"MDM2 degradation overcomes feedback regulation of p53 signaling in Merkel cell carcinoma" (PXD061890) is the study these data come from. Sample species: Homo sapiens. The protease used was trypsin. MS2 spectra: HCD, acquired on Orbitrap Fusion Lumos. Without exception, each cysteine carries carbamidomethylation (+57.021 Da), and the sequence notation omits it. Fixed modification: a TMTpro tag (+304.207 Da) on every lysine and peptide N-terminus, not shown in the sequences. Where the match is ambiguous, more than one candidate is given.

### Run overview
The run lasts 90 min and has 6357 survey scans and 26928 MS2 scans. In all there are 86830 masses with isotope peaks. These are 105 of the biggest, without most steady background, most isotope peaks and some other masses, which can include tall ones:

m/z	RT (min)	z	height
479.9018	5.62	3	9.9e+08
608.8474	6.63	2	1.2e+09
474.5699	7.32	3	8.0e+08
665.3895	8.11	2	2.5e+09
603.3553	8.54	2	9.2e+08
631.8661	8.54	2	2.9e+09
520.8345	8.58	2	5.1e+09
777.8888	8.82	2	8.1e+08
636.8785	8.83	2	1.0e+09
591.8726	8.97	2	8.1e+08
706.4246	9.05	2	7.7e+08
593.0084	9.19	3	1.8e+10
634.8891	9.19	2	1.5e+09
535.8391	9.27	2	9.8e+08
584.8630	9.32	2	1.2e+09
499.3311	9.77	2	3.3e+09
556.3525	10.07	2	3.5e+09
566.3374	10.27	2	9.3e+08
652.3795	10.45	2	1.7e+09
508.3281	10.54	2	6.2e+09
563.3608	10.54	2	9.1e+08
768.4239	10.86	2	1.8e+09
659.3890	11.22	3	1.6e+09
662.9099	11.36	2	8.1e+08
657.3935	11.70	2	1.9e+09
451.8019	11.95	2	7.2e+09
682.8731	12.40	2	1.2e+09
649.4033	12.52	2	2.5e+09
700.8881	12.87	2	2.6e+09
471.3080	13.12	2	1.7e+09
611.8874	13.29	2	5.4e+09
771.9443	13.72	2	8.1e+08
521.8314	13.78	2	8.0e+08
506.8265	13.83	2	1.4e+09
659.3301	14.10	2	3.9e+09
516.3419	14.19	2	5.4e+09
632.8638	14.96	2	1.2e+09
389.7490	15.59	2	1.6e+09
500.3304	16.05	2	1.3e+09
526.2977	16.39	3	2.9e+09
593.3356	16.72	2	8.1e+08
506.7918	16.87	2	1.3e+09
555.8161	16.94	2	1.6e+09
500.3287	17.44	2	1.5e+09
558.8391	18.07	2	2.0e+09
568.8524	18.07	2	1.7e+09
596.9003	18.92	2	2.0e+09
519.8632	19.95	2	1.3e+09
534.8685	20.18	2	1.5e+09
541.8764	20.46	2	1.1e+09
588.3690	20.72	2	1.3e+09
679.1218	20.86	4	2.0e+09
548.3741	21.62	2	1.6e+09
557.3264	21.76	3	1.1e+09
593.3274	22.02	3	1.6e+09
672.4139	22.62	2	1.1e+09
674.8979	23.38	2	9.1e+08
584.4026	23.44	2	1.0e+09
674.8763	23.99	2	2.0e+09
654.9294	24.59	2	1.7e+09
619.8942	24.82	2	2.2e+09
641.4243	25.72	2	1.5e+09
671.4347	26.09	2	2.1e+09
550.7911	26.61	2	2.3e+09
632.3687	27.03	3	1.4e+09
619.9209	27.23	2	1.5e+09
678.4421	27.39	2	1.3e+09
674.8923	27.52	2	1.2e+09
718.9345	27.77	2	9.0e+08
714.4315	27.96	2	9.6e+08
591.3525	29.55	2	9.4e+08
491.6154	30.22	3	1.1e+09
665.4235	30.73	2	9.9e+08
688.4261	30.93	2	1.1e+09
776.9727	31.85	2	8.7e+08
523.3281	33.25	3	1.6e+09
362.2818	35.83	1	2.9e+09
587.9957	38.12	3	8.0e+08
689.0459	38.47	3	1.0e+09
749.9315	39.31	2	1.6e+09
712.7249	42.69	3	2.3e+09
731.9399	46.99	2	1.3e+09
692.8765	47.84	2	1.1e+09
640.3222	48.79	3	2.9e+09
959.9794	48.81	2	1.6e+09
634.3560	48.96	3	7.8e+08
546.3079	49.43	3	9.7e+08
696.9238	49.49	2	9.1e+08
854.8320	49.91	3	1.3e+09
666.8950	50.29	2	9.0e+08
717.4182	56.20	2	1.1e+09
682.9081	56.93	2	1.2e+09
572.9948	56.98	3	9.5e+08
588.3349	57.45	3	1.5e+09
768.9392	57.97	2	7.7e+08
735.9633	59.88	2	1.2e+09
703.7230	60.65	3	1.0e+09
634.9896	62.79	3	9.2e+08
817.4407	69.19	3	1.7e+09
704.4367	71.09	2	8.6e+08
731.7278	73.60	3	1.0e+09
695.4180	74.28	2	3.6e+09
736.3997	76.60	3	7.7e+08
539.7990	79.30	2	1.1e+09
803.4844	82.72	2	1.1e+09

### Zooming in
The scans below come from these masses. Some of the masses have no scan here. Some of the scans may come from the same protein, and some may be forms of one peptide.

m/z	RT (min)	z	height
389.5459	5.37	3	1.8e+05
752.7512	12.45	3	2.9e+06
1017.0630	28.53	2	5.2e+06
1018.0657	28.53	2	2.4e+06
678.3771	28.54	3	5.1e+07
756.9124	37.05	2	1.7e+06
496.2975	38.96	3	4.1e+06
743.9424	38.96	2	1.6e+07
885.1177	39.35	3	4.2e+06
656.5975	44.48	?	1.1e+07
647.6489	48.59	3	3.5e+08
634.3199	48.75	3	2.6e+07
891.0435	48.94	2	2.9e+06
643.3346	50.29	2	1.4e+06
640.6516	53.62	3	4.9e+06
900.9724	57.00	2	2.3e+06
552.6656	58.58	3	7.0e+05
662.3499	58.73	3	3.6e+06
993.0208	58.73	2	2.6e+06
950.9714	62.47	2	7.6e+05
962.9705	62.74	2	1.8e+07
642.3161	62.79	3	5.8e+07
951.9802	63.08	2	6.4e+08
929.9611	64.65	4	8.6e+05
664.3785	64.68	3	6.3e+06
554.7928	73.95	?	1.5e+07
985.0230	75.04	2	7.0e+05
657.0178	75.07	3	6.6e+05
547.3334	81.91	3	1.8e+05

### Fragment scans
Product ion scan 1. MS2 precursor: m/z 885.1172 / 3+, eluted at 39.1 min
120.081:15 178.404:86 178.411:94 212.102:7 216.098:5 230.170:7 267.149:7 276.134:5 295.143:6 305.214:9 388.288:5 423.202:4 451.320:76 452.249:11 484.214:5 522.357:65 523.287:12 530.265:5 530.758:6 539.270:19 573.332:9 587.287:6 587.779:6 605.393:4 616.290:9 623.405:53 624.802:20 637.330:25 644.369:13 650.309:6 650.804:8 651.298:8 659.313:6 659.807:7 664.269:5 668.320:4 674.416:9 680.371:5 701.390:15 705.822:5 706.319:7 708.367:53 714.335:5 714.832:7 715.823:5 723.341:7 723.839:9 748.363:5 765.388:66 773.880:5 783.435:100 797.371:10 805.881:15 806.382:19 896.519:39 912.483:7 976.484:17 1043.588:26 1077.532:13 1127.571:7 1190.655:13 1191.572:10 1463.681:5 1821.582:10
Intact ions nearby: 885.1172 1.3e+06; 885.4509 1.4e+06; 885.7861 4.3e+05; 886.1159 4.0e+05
Ranked matches:
#1 M[Oxidation]ANAGPNTNGSQFFICTAK: almost certain, 99%
Interpreted peaks:
  451.32 y1
  522.36 y2
  623.41 y3
  783.44 y4
  896.52 y5
  1043.59 y6
  1190.66 y7
  452.25 b1
  523.29 b2
  637.33 b3
  708.37 b4
  765.39 b5
  976.48 b7
  1077.53 b8
  1191.57 b9
  1463.68 b12
  605.39 y3-H2O
  573.33 b3-CH4SO
  644.37 b4-CH4SO
  701.39 b5-CH4SO
  748.36 b5-NH3
  912.48 b7-CH4SO
  1127.57 b9-CH4SO
  680.37 a4
  212.10 int(PN)
  216.10 int(NT)
  267.15 int(FF-CO)
  276.13 int(QF)
  295.14 int(FF)
  423.20 int(QFF)
  484.21 int(PNTNG)
  120.08 F immonium
  305.21 tag ion

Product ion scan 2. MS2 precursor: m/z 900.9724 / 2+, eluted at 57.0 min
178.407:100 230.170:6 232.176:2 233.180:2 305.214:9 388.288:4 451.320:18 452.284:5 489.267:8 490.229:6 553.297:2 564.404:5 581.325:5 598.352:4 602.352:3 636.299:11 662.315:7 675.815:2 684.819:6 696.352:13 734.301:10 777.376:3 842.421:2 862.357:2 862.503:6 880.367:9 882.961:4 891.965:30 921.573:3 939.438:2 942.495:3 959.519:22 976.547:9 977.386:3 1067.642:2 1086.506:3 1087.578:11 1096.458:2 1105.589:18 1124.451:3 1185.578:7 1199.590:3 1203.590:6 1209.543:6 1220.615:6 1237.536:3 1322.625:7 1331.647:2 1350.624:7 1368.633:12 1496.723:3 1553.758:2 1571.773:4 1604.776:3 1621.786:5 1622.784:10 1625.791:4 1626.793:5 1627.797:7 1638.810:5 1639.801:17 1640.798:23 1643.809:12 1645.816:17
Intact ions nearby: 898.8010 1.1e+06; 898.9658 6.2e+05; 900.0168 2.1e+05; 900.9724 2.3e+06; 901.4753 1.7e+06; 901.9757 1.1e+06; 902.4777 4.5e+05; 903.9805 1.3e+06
Ranked matches: none found

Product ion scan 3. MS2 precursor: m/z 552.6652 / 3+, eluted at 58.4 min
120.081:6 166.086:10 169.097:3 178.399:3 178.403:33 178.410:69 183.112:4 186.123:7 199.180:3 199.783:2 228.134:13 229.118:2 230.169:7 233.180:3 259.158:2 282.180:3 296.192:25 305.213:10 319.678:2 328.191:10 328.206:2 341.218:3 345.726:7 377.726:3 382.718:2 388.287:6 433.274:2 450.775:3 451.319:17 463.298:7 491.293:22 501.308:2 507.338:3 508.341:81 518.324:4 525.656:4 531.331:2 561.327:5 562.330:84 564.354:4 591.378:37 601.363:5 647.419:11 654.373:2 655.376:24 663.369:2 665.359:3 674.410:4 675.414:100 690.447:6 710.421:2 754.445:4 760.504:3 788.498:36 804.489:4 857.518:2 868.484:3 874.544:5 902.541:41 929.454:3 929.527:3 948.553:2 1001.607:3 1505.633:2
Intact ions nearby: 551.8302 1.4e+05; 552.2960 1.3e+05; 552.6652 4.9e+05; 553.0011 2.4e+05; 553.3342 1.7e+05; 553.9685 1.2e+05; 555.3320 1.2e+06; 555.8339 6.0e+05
Ranked matches:
#1 WAILNVM[Oxidation]GK: almost certain, 99%
Interpreted peaks:
  451.32 y1
  508.34 y2
  655.38 y3
  328.19 y3 2+
  754.45 y4
  377.73 y4 2+
  868.48 y5
  491.29 b1
  562.33 b2
  675.41 b3
  788.50 b4
  902.54 b5
  1001.61 b6
  591.38 y3-CH4SO
  296.19 y3-CH4SO 2+
  319.68 y3-NH3 2+
  690.45 y4-CH4SO
  345.73 y4-CH4SO 2+
  804.49 y5-CH4SO
  463.30 a1
  647.42 a3
  760.50 a4
  874.54 a5
  531.33 precursor-CH4SO 3+
  228.13 int(LN)
  341.22 int(ILN)
  305.21 tag ion

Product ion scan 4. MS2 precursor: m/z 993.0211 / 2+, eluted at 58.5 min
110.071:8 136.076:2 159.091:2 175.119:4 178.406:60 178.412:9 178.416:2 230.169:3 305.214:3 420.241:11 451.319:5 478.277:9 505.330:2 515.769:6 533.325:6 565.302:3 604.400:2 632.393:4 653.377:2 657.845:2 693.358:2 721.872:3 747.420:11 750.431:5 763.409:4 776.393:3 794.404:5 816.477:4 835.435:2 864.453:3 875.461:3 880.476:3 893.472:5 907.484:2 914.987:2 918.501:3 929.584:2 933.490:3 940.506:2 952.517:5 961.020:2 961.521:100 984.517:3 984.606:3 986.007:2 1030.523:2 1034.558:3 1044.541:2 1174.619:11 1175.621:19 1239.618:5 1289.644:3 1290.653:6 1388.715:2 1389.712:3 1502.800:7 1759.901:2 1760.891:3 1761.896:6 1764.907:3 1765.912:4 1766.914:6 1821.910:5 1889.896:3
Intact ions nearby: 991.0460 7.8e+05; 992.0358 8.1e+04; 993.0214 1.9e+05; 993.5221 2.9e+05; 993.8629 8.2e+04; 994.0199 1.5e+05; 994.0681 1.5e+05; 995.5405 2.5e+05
Ranked matches:
#1 DIVDGM[Oxidation]GITGVEGVFR: highly likely, 90%
Interpreted peaks:
  175.12 y1
  478.28 y4
  763.41 y7
  864.45 y8
  1034.56 y10
  420.24 b1
  533.33 b2
  632.39 b3
  747.42 b4
  1174.62 y12-CH4SO
  1289.64 y13-CH4SO
  1388.72 y14-CH4SO
  505.33 a2
  604.40 a3
  961.02 precursor-CH4SO 2+
  305.21 tag ion

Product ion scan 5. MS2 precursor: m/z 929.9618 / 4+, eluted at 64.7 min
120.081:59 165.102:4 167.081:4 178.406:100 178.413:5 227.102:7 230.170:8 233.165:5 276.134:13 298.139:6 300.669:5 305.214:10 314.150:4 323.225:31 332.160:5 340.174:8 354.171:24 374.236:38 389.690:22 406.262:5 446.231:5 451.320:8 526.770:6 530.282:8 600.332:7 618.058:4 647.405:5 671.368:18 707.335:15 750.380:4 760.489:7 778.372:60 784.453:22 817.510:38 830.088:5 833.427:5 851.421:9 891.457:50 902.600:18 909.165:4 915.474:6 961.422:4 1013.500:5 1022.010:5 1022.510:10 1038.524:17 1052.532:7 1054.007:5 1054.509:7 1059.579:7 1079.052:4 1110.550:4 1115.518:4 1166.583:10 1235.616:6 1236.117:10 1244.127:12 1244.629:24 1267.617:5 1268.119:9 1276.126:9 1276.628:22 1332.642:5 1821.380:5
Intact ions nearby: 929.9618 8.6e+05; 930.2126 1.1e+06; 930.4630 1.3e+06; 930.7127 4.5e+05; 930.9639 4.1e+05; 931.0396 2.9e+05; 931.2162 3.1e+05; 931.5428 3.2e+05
Ranked matches: none found

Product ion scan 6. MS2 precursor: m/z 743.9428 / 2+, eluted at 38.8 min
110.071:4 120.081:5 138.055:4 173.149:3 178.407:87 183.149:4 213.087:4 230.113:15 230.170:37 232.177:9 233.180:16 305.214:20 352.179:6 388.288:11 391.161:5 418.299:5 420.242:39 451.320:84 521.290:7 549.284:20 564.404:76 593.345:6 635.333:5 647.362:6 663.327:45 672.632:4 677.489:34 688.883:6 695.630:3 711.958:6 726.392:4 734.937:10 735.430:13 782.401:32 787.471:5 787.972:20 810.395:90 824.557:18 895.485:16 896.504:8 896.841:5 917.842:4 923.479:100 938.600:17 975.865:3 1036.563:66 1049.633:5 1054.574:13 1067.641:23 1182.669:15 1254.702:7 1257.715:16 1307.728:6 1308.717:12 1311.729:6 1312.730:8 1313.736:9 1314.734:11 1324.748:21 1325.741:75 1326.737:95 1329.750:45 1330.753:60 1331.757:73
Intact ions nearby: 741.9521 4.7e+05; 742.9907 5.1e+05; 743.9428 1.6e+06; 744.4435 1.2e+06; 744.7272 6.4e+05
Ranked matches:
#1 DENFILK: almost certain, 99%
Interpreted peaks:
  451.32 y1
  564.40 y2
  677.49 y3
  824.56 y4
  938.60 y5
  1067.64 y6
  420.24 b1
  549.28 b2
  663.33 b3
  810.40 b4
  923.48 b5
  1036.56 b6
  1049.63 y6-H2O
  521.29 a2
  635.33 a3
  782.40 a4
  895.49 a5
  734.94 precursor-H2O 2+
  735.43 precursor-NH3 2+
  391.16 int(ENF)
  120.08 F immonium
  305.21 tag ion

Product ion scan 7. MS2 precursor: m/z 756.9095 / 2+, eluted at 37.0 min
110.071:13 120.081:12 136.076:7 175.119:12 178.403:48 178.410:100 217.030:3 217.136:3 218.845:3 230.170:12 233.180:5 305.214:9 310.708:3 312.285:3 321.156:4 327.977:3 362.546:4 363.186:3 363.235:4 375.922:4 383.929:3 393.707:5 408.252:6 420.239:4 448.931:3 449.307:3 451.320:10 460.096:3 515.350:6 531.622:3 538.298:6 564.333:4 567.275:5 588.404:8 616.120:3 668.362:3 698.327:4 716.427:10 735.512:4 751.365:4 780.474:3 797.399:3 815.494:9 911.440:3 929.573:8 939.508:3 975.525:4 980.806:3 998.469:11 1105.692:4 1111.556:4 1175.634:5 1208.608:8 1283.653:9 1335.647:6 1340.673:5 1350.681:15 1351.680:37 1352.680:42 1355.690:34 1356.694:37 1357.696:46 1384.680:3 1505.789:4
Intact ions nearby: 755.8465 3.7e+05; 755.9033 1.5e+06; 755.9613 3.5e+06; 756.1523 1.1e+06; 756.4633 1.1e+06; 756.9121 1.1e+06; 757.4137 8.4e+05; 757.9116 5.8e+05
Ranked matches:
#1 PLSNVCSLYR: highly likely, 90%
Interpreted peaks:
  175.12 y1
  538.30 y4
  698.33 y5
  797.40 y6
  911.44 y7
  998.47 y8
  1111.56 y9
  515.35 b2
  716.43 b4
  815.49 b5
  975.53 b6
  1175.63 b8
  321.16 y2-NH3
  136.08 Y immonium
  305.21 tag ion

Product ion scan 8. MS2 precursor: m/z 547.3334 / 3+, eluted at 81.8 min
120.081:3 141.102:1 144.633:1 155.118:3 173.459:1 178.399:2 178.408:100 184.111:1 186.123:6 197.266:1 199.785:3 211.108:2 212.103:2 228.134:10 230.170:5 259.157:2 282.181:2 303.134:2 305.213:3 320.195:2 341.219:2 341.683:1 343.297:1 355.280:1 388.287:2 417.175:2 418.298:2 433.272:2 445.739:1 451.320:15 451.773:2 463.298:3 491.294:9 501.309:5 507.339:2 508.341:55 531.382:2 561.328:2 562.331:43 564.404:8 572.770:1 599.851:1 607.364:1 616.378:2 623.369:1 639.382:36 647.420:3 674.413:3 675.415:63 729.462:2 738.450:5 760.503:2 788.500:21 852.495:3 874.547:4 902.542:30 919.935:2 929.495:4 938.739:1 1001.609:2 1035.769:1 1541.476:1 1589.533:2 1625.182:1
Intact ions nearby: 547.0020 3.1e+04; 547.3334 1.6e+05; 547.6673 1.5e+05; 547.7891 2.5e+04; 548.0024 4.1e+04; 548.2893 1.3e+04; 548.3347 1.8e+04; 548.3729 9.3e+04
Against scan 3, this peptide measures about 16.00 Da lighter. The peaks in common include that scan's b1, b2, b3, b4, b5, b6, y1 and y2. Shifted by that mass, divided by the ion's charge: that scan's y3 to 639.38, y3 2+ to 320.20, y4 to 738.45, y5 to 852.50.
Ranked matches:
#1 WAILNVMGK: almost certain, 99%
Interpreted peaks:
  451.32 y1
  508.34 y2
  639.38 y3
  320.20 y3 2+
  738.45 y4
  852.50 y5
  491.29 b1
  562.33 b2
  675.42 b3
  788.50 b4
  902.54 b5
  1001.61 b6
  463.30 a1
  647.42 a3
  760.50 a4
  874.55 a5
  228.13 int(LN)
  341.22 int(ILN)
  305.21 tag ion

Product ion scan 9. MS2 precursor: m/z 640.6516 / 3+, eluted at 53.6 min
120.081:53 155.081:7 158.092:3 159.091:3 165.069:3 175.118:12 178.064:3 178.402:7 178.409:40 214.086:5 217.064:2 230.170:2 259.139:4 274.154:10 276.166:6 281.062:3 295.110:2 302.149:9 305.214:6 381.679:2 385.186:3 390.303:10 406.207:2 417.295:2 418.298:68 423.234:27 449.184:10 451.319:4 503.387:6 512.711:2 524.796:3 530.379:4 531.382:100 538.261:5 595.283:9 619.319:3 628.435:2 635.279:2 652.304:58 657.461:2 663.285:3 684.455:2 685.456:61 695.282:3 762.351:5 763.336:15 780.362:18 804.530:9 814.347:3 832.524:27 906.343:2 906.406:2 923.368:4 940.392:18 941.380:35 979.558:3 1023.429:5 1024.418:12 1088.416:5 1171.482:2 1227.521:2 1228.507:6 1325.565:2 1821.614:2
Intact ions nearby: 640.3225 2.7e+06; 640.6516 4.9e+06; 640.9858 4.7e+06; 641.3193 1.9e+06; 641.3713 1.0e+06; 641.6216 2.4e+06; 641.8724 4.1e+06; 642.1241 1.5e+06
Ranked matches:
#1 IIPGFM[Oxidation]CQGGDFTR with an M+1 precursor: highly likely, 90%
Interpreted peaks:
  175.12 y1
  276.17 y2
  423.23 y3
  538.26 y4
  595.28 y5
  652.30 y6
  780.36 y7
  940.39 y8
  418.30 b1
  531.38 b2
  628.44 b3
  685.46 b4
  832.52 b5
  979.56 b6
  158.09 y1-NH3
  259.14 y2-NH3
  406.21 y3-NH3
  635.28 y6-NH3
  762.35 y7-H2O
  763.34 y7-NH3
  381.68 y7-H2O 2+
  923.37 y8-NH3
  1023.43 y9-CH4SO
  1227.52 y11-CH4SO
  390.30 a1
  503.39 a2
  657.46 a4
  804.53 a5
  155.08 int(PG)
  295.11 int(FM[Oxidation])
  302.15 int(PGF)
  449.18 int(PGFM[Oxidation])
  120.08 F immonium
  305.21 tag ion

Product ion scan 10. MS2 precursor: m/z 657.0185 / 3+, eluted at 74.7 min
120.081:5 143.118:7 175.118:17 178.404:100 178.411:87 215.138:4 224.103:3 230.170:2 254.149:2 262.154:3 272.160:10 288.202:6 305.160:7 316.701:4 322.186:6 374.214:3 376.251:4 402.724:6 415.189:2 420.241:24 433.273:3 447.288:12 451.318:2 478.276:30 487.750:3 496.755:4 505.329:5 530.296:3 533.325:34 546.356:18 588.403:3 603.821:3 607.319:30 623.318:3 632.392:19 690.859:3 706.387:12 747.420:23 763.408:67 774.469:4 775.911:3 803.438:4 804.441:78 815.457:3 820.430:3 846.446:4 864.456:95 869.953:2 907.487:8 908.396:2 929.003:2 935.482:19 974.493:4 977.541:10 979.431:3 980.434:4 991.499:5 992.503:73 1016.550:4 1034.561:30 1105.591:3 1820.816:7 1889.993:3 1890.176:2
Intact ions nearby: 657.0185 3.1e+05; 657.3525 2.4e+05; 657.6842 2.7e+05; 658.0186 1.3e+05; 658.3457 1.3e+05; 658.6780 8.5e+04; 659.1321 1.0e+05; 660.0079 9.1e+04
Relative to scan 4, this peptide measures about 15.99 Da lighter. Recurring here: scan 4's b2, b3, b4, y1, y4, y7, y8 and y10.
Ranked matches:
#1 DIVDGMGITGVEGVFR: almost certain, 99%
Interpreted peaks:
  175.12 y1
  322.19 y2
  478.28 y4
  607.32 y5
  706.39 y6
  763.41 y7
  864.46 y8
  977.54 y9
  1034.56 y10
  420.24 b1
  533.33 b2
  632.39 b3
  747.42 b4
  804.44 b5
  935.48 b6
  992.50 b7
  1105.59 b8
  305.16 y2-NH3
  846.45 y8-H2O
  1016.55 y10-H2O
  974.49 b7-H2O
  505.33 a2
  907.49 a6
  215.14 int(IT)
  254.15 int(GIT-H2O)
  272.16 int(GIT)
  120.08 F immonium

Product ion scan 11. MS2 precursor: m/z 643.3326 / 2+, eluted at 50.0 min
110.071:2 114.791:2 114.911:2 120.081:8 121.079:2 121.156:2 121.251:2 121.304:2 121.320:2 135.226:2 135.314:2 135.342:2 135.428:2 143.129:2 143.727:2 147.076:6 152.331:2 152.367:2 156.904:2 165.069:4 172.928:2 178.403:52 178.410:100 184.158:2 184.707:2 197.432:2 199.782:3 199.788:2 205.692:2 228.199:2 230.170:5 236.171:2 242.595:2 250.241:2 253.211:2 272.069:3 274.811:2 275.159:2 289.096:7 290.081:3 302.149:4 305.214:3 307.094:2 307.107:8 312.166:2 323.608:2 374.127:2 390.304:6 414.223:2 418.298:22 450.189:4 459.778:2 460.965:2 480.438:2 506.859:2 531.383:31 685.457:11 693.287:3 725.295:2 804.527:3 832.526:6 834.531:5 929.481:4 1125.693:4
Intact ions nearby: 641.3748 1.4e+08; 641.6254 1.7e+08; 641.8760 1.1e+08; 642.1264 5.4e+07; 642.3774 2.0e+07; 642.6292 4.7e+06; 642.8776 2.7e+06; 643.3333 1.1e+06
Ranked matches:
#1 IIPGFM[Oxidation]CQ: almost certain, 99%
Interpreted peaks:
  147.08 y1
  307.11 y2
  418.30 b1
  531.38 b2
  685.46 b4
  832.53 b5
  289.10 y2-H2O
  290.08 y2-NH3
  390.30 a1
  804.53 a5
  302.15 int(PGF)
  120.08 F immonium
  305.21 tag ion

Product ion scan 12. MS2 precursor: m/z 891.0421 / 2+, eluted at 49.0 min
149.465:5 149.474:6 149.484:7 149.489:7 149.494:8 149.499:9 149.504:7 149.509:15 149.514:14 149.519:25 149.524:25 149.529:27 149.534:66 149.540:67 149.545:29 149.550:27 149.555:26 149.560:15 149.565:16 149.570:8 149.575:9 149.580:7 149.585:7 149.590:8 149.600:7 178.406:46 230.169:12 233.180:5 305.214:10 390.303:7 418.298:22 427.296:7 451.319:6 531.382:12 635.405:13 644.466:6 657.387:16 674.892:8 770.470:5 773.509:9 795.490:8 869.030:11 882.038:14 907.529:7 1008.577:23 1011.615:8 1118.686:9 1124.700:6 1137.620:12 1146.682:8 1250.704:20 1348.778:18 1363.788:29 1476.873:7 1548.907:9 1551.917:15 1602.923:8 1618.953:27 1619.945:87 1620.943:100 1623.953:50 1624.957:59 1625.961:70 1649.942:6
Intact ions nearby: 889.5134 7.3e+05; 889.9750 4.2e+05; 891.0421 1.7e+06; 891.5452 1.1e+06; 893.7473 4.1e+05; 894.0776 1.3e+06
Ranked matches:
#1 LLLEM[Oxidation]EAIPK: about even, 55%
Interpreted peaks:
  451.32 y1
  1008.58 y6
  1137.62 y7
  1250.70 y8
  1363.79 y9
  418.30 b1
  531.38 b2
  644.47 b3
  773.51 b4
  390.30 a1
  882.04 precursor-H2O 2+
  305.21 tag ion

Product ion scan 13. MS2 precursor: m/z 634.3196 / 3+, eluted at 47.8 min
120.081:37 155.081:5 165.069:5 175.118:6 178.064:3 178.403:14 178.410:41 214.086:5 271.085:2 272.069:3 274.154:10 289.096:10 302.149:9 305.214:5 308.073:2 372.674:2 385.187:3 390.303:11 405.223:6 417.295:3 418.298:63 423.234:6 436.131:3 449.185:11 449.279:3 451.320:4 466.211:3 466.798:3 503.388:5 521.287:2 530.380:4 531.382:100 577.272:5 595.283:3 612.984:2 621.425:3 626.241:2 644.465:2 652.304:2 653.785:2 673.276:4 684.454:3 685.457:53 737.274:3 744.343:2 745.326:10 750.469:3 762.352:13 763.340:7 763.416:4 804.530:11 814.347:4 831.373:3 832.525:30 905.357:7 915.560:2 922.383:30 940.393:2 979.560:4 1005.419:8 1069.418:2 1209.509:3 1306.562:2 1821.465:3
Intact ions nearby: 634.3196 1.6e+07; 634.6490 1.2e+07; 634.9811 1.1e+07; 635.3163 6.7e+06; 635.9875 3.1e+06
Ranked matches: unidentified

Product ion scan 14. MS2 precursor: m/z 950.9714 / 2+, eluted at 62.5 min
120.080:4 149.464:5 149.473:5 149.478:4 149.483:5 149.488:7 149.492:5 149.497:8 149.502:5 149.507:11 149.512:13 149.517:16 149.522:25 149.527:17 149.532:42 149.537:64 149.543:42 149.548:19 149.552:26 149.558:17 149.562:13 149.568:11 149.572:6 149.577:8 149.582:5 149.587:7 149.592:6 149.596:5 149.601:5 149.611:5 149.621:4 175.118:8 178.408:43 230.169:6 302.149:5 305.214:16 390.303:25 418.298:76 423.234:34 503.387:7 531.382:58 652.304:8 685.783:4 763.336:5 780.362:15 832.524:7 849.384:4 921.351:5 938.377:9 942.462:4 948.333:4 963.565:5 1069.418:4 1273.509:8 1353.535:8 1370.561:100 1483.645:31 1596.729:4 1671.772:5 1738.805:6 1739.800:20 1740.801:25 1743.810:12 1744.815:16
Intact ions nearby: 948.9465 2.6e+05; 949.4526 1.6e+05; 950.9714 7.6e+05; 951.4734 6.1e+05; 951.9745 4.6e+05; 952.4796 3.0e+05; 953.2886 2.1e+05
Ranked matches: not identified

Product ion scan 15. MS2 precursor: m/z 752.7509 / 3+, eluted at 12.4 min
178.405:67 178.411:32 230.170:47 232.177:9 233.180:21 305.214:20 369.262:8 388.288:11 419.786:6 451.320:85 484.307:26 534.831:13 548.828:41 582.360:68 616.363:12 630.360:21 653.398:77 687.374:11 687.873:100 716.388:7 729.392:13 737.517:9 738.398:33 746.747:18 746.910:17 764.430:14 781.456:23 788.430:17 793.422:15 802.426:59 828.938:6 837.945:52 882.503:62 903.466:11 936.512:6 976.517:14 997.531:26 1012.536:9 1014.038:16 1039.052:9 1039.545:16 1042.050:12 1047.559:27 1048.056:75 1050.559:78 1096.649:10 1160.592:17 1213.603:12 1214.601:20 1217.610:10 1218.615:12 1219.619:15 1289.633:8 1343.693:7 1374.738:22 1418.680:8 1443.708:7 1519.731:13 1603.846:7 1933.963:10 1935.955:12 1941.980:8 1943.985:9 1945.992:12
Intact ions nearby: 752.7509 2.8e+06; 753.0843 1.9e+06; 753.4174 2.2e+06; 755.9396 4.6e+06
Ranked matches:
#1 KTEEYDTQAMK: almost certain, 99%
Interpreted peaks:
  451.32 y1
  582.36 y2
  653.40 y3
  781.46 y4
  882.50 y5
  997.53 y6
  1160.59 y7
  1289.63 y8
  1418.68 y9
  1519.73 y10
  737.52 b1
  369.26 b1 2+
  419.79 b2 2+
  484.31 b3 2+
  1096.65 b4
  548.83 b4 2+
  630.36 b5 2+
  1374.74 b6
  687.87 b6 2+
  738.40 b7 2+
  1603.85 b8
  802.43 b8 2+
  837.95 b9 2+
  903.47 b10 2+
  764.43 y4-NH3
  729.39 b7-H2O 2+
  793.42 b8-H2O 2+
  828.94 b9-H2O 2+
  746.75 precursor-H2O 3+
  305.21 tag ion

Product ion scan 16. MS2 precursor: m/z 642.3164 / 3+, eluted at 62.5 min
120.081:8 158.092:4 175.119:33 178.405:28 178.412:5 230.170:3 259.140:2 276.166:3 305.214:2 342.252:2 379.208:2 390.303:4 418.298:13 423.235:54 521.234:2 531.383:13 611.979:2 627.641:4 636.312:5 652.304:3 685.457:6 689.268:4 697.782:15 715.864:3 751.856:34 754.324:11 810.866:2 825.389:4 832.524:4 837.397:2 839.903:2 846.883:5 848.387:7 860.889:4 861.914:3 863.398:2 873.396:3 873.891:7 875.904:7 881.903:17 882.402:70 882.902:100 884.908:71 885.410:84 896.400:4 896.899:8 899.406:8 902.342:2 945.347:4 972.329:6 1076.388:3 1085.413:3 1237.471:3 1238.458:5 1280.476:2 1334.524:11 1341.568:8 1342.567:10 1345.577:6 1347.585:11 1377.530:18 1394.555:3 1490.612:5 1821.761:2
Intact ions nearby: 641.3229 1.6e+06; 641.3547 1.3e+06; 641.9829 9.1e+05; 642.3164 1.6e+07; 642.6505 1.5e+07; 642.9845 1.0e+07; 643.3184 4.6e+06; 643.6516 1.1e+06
Relative to scan 11, the neutral mass is about 639.28 Da heavier. Shared peaks include scan 11's b1, b2, b4 and b5.
Ranked matches:
#1 IIPGFMCQGGDFTR with a sodium ion in place of a proton (+21.982 Da); the site is not settled: highly likely, 90%
Interpreted peaks:
  175.12 y1
  276.17 y2
  423.24 y3
  1394.56 y12
  697.78 y12 2+
  754.32 y13 2+
  418.30 b1
  531.38 b2
  685.46 b4
  832.52 b5
  158.09 y1-NH3
  259.14 y2-NH3
  945.35 y8-NH3
  1076.39 y9-NH3
  1280.48 y11-NH3
  1377.53 y12-NH3
  689.27 y12-NH3 2+
  1490.61 y13-NH3
  390.30 a1
  636.31 precursor-H2O 3+
  120.08 F immonium
  305.21 tag ion

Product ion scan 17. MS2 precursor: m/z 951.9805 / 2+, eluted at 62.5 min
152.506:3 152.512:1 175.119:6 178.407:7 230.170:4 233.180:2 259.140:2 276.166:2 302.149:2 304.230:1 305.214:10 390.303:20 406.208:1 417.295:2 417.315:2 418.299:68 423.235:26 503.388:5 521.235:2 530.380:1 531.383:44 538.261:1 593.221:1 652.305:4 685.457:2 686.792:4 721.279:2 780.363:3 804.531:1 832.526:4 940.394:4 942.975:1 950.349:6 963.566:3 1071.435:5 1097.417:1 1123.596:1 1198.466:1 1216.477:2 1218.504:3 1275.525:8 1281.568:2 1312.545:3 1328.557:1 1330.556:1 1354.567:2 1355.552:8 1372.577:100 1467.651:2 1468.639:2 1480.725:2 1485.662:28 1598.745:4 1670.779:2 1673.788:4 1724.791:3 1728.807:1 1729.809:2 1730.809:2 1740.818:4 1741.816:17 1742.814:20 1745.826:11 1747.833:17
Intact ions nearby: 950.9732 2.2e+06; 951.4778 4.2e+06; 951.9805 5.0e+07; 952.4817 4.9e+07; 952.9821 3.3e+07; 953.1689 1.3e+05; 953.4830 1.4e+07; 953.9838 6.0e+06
Compared with scan 16, this peptide measures about 21.98 Da lighter. Recurring here: that scan's b1, b2, b4, b5, y1, y2 and y3. Moved by the same mass, divided by the ion's charge: that scan's y12 to 1372.58, y12 2+ to 686.79.
Ranked matches:
#1 IIPGFMCQGGDFTR: almost certain, 99%
Interpreted peaks:
  175.12 y1
  276.17 y2
  423.24 y3
  538.26 y4
  652.31 y6
  780.36 y7
  940.39 y8
  1071.44 y9
  1218.50 y10
  1275.53 y11
  1372.58 y12
  686.79 y12 2+
  1485.66 y13
  418.30 b1
  531.38 b2
  685.46 b4
  832.53 b5
  963.57 b6
  1123.60 b7
  1480.73 b11
  259.14 y2-NH3
  406.21 y3-NH3
  521.24 y4-NH3
  1354.57 y12-H2O
  1355.55 y12-NH3
  1467.65 y13-H2O
  1468.64 y13-NH3
  390.30 a1
  503.39 a2
  804.53 a5
  942.98 precursor-H2O 2+
  302.15 int(PGF)
  593.22 int(PGFMC)
  721.28 int(PGFMCQ)
  305.21 tag ion

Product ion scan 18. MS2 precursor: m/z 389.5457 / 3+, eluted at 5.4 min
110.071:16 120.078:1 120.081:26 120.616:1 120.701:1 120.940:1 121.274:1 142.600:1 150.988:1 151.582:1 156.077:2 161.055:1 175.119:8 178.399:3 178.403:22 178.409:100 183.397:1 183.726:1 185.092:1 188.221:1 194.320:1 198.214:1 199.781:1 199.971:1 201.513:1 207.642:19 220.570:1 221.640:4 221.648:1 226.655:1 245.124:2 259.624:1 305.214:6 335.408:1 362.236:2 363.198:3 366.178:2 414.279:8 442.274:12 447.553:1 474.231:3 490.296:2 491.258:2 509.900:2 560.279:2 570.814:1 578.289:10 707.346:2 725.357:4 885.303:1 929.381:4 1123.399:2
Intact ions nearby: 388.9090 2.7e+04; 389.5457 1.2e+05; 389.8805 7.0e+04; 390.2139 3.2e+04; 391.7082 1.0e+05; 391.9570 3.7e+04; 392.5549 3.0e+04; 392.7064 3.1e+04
Ranked matches:
#1 HFSQTSR: almost certain, 98%
Interpreted peaks:
  175.12 y1
  363.20 y3
  491.26 y4
  578.29 y5
  725.36 y6
  442.27 b1
  221.64 b1 2+
  245.12 y2-NH3
  474.23 y4-NH3
  560.28 y5-H2O
  707.35 y6-H2O
  414.28 a1
  110.07 H immonium
  120.08 F immonium
  305.21 tag ion

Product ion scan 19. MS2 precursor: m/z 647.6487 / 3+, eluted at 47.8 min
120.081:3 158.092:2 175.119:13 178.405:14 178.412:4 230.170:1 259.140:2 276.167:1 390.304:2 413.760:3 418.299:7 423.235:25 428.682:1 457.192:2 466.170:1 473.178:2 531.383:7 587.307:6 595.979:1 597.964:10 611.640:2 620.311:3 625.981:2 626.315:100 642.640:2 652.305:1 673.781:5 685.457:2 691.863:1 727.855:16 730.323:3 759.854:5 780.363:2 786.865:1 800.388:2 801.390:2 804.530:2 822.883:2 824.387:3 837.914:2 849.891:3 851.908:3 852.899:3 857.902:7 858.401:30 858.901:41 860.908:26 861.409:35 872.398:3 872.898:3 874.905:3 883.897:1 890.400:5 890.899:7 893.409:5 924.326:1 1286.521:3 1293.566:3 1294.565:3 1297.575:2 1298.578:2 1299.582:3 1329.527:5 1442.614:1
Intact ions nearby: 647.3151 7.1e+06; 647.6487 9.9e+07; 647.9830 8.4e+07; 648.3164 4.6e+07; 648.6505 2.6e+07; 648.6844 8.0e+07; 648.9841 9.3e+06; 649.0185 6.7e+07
Ranked matches: no peptide assigned

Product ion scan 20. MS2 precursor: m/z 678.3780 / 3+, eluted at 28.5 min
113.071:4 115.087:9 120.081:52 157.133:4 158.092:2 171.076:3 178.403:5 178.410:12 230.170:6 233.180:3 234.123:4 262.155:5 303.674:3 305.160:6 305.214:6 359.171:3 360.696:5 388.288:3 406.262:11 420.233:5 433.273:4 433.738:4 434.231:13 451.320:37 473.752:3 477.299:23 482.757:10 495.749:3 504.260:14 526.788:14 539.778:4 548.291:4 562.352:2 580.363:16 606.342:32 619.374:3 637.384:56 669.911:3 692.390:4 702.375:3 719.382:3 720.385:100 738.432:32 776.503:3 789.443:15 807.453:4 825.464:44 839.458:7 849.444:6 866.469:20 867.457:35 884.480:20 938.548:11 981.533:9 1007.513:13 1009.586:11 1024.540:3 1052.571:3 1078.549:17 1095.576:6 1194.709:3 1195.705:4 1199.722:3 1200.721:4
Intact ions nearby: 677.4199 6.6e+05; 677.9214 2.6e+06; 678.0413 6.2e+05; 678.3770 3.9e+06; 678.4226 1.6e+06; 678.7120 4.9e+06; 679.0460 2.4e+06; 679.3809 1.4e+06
Ranked matches:
#1 TAENFR[Deamidated]ALSTGEK: highly likely, 90%
Interpreted peaks:
  451.32 y1
  580.36 y2
  637.38 y3
  738.43 y4
  825.46 y5
  938.55 y6
  1009.59 y7
  406.26 b1
  477.30 b2
  606.34 b3
  720.39 b4
  867.46 b5
  1024.54 b6
  1095.58 b7
  548.29 b7 2+
  562.35 y2-H2O
  619.37 y3-H2O
  807.45 y5-H2O
  702.38 b4-H2O
  849.44 b5-H2O
  1007.51 b6-NH3
  504.26 b6-NH3 2+
  1078.55 b7-NH3
  539.78 b7-NH3 2+
  692.39 a4
  839.46 a5
  305.16 int(FR[Deamidated])
  120.08 F immonium
  305.21 tag ion

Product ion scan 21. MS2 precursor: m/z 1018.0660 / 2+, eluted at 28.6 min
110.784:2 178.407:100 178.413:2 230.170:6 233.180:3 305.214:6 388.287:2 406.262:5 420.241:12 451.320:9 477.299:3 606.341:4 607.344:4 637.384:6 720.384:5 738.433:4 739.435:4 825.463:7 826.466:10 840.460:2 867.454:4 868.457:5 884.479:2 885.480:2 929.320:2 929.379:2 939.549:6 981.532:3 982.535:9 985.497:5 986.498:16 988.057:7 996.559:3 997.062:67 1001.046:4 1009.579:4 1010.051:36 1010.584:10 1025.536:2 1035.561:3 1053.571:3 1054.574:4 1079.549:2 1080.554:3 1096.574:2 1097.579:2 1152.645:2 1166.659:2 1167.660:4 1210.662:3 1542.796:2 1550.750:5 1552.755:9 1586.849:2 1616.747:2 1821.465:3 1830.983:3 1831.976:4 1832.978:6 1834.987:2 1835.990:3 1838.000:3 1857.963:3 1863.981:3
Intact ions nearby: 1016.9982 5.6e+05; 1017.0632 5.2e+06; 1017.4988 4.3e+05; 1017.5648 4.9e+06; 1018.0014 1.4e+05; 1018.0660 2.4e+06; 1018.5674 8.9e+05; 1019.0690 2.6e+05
Ranked matches:
#1 TAENFRALSTGEK with an M+3 precursor: highly likely, 85%
#2 TAEN[Deamidated]FRALSTGEK with an M+2 precursor: less likely, 5%
The extra dalton could be deamidation or an isotope peak.
Interpreted peaks for the first candidate:
  451.32 y1
  637.38 y3
  738.43 y4
  825.46 y5
  1009.58 y7
  406.26 b1
  477.30 b2
  606.34 b3
  720.38 b4
  867.45 b5
  305.21 tag ion
  607.34 b3 isotope
  739.44 y4 isotope
  826.47 y5 isotope
  868.46 b5 isotope
  1010.58 y7 isotope

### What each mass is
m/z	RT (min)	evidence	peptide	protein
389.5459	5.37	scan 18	HFSQTSR	ATM
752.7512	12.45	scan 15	KTEEYDTQAMK	CLPTM1L
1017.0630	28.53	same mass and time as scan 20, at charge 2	TAENFR[Deamidated]ALSTGEK	PPIA (or a close relative)
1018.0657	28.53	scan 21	TAENFRALSTGEK with an M+3 precursor	PPIA (or a close relative)
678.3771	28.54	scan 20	TAENFR[Deamidated]ALSTGEK	PPIA (or a close relative)
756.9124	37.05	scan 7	PLSNVCSLYR	ATM
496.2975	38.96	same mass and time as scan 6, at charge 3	DENFILK	PPIA (or a close relative)
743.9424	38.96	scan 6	DENFILK	PPIA (or a close relative)
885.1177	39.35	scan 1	M[Oxidation]ANAGPNTNGSQFFICTAK	PPIA (or a close relative)
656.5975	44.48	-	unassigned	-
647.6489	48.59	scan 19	unassigned	-
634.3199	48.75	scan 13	unassigned	-
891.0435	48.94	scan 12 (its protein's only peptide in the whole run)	LLLEM[Oxidation]EAIPK (uncertain)	CCDC146, if the peptide is right (rests on one peptide)
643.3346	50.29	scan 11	IIPGFM[Oxidation]CQ	PPIA (or a close relative)
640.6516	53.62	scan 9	IIPGFM[Oxidation]CQGGDFTR with an M+1 precursor	PPIA (or a close relative)
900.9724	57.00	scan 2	unassigned	-
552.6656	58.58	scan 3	WAILNVM[Oxidation]GK	ATM
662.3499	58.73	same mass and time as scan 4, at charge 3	DIVDGM[Oxidation]GITGVEGVFR	ATM
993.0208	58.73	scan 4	DIVDGM[Oxidation]GITGVEGVFR	ATM
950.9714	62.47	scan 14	unassigned	-
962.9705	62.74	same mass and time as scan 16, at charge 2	IIPGFMCQGGDFTR with a sodium ion in place of a proton (+21.982 Da); the site is not settled	PPIA (or a close relative)
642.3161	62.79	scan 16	IIPGFMCQGGDFTR plus a sodium ion in place of a proton (+21.982 Da), site not determined	PPIA (or a close relative)
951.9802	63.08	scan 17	IIPGFMCQGGDFTR	PPIA (or a close relative)
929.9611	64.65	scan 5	unassigned	-
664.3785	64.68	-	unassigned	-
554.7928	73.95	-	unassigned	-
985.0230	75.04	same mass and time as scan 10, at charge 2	DIVDGMGITGVEGVFR	ATM
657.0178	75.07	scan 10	DIVDGMGITGVEGVFR	ATM
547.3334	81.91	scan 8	WAILNVMGK	ATM

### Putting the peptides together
- Scans 1, 6, 9, 11, 16, 17, 20 and 21: 5 peptides of Peptidyl-prolyl cis-trans isomerase A (PPIA, P62937). These scans cover residues 32-44, 56-69, 85-91 and 100-118 of its 165 residues. Each could also come from a close relative.
- Scans 3, 4, 7, 8, 10 and 18: 4 peptides of Serine-protein kinase ATM (ATM, Q13315). These scans cover residues 972-981, 1058-1066, 1876-1882 and 2913-2928 of its 3056 residues.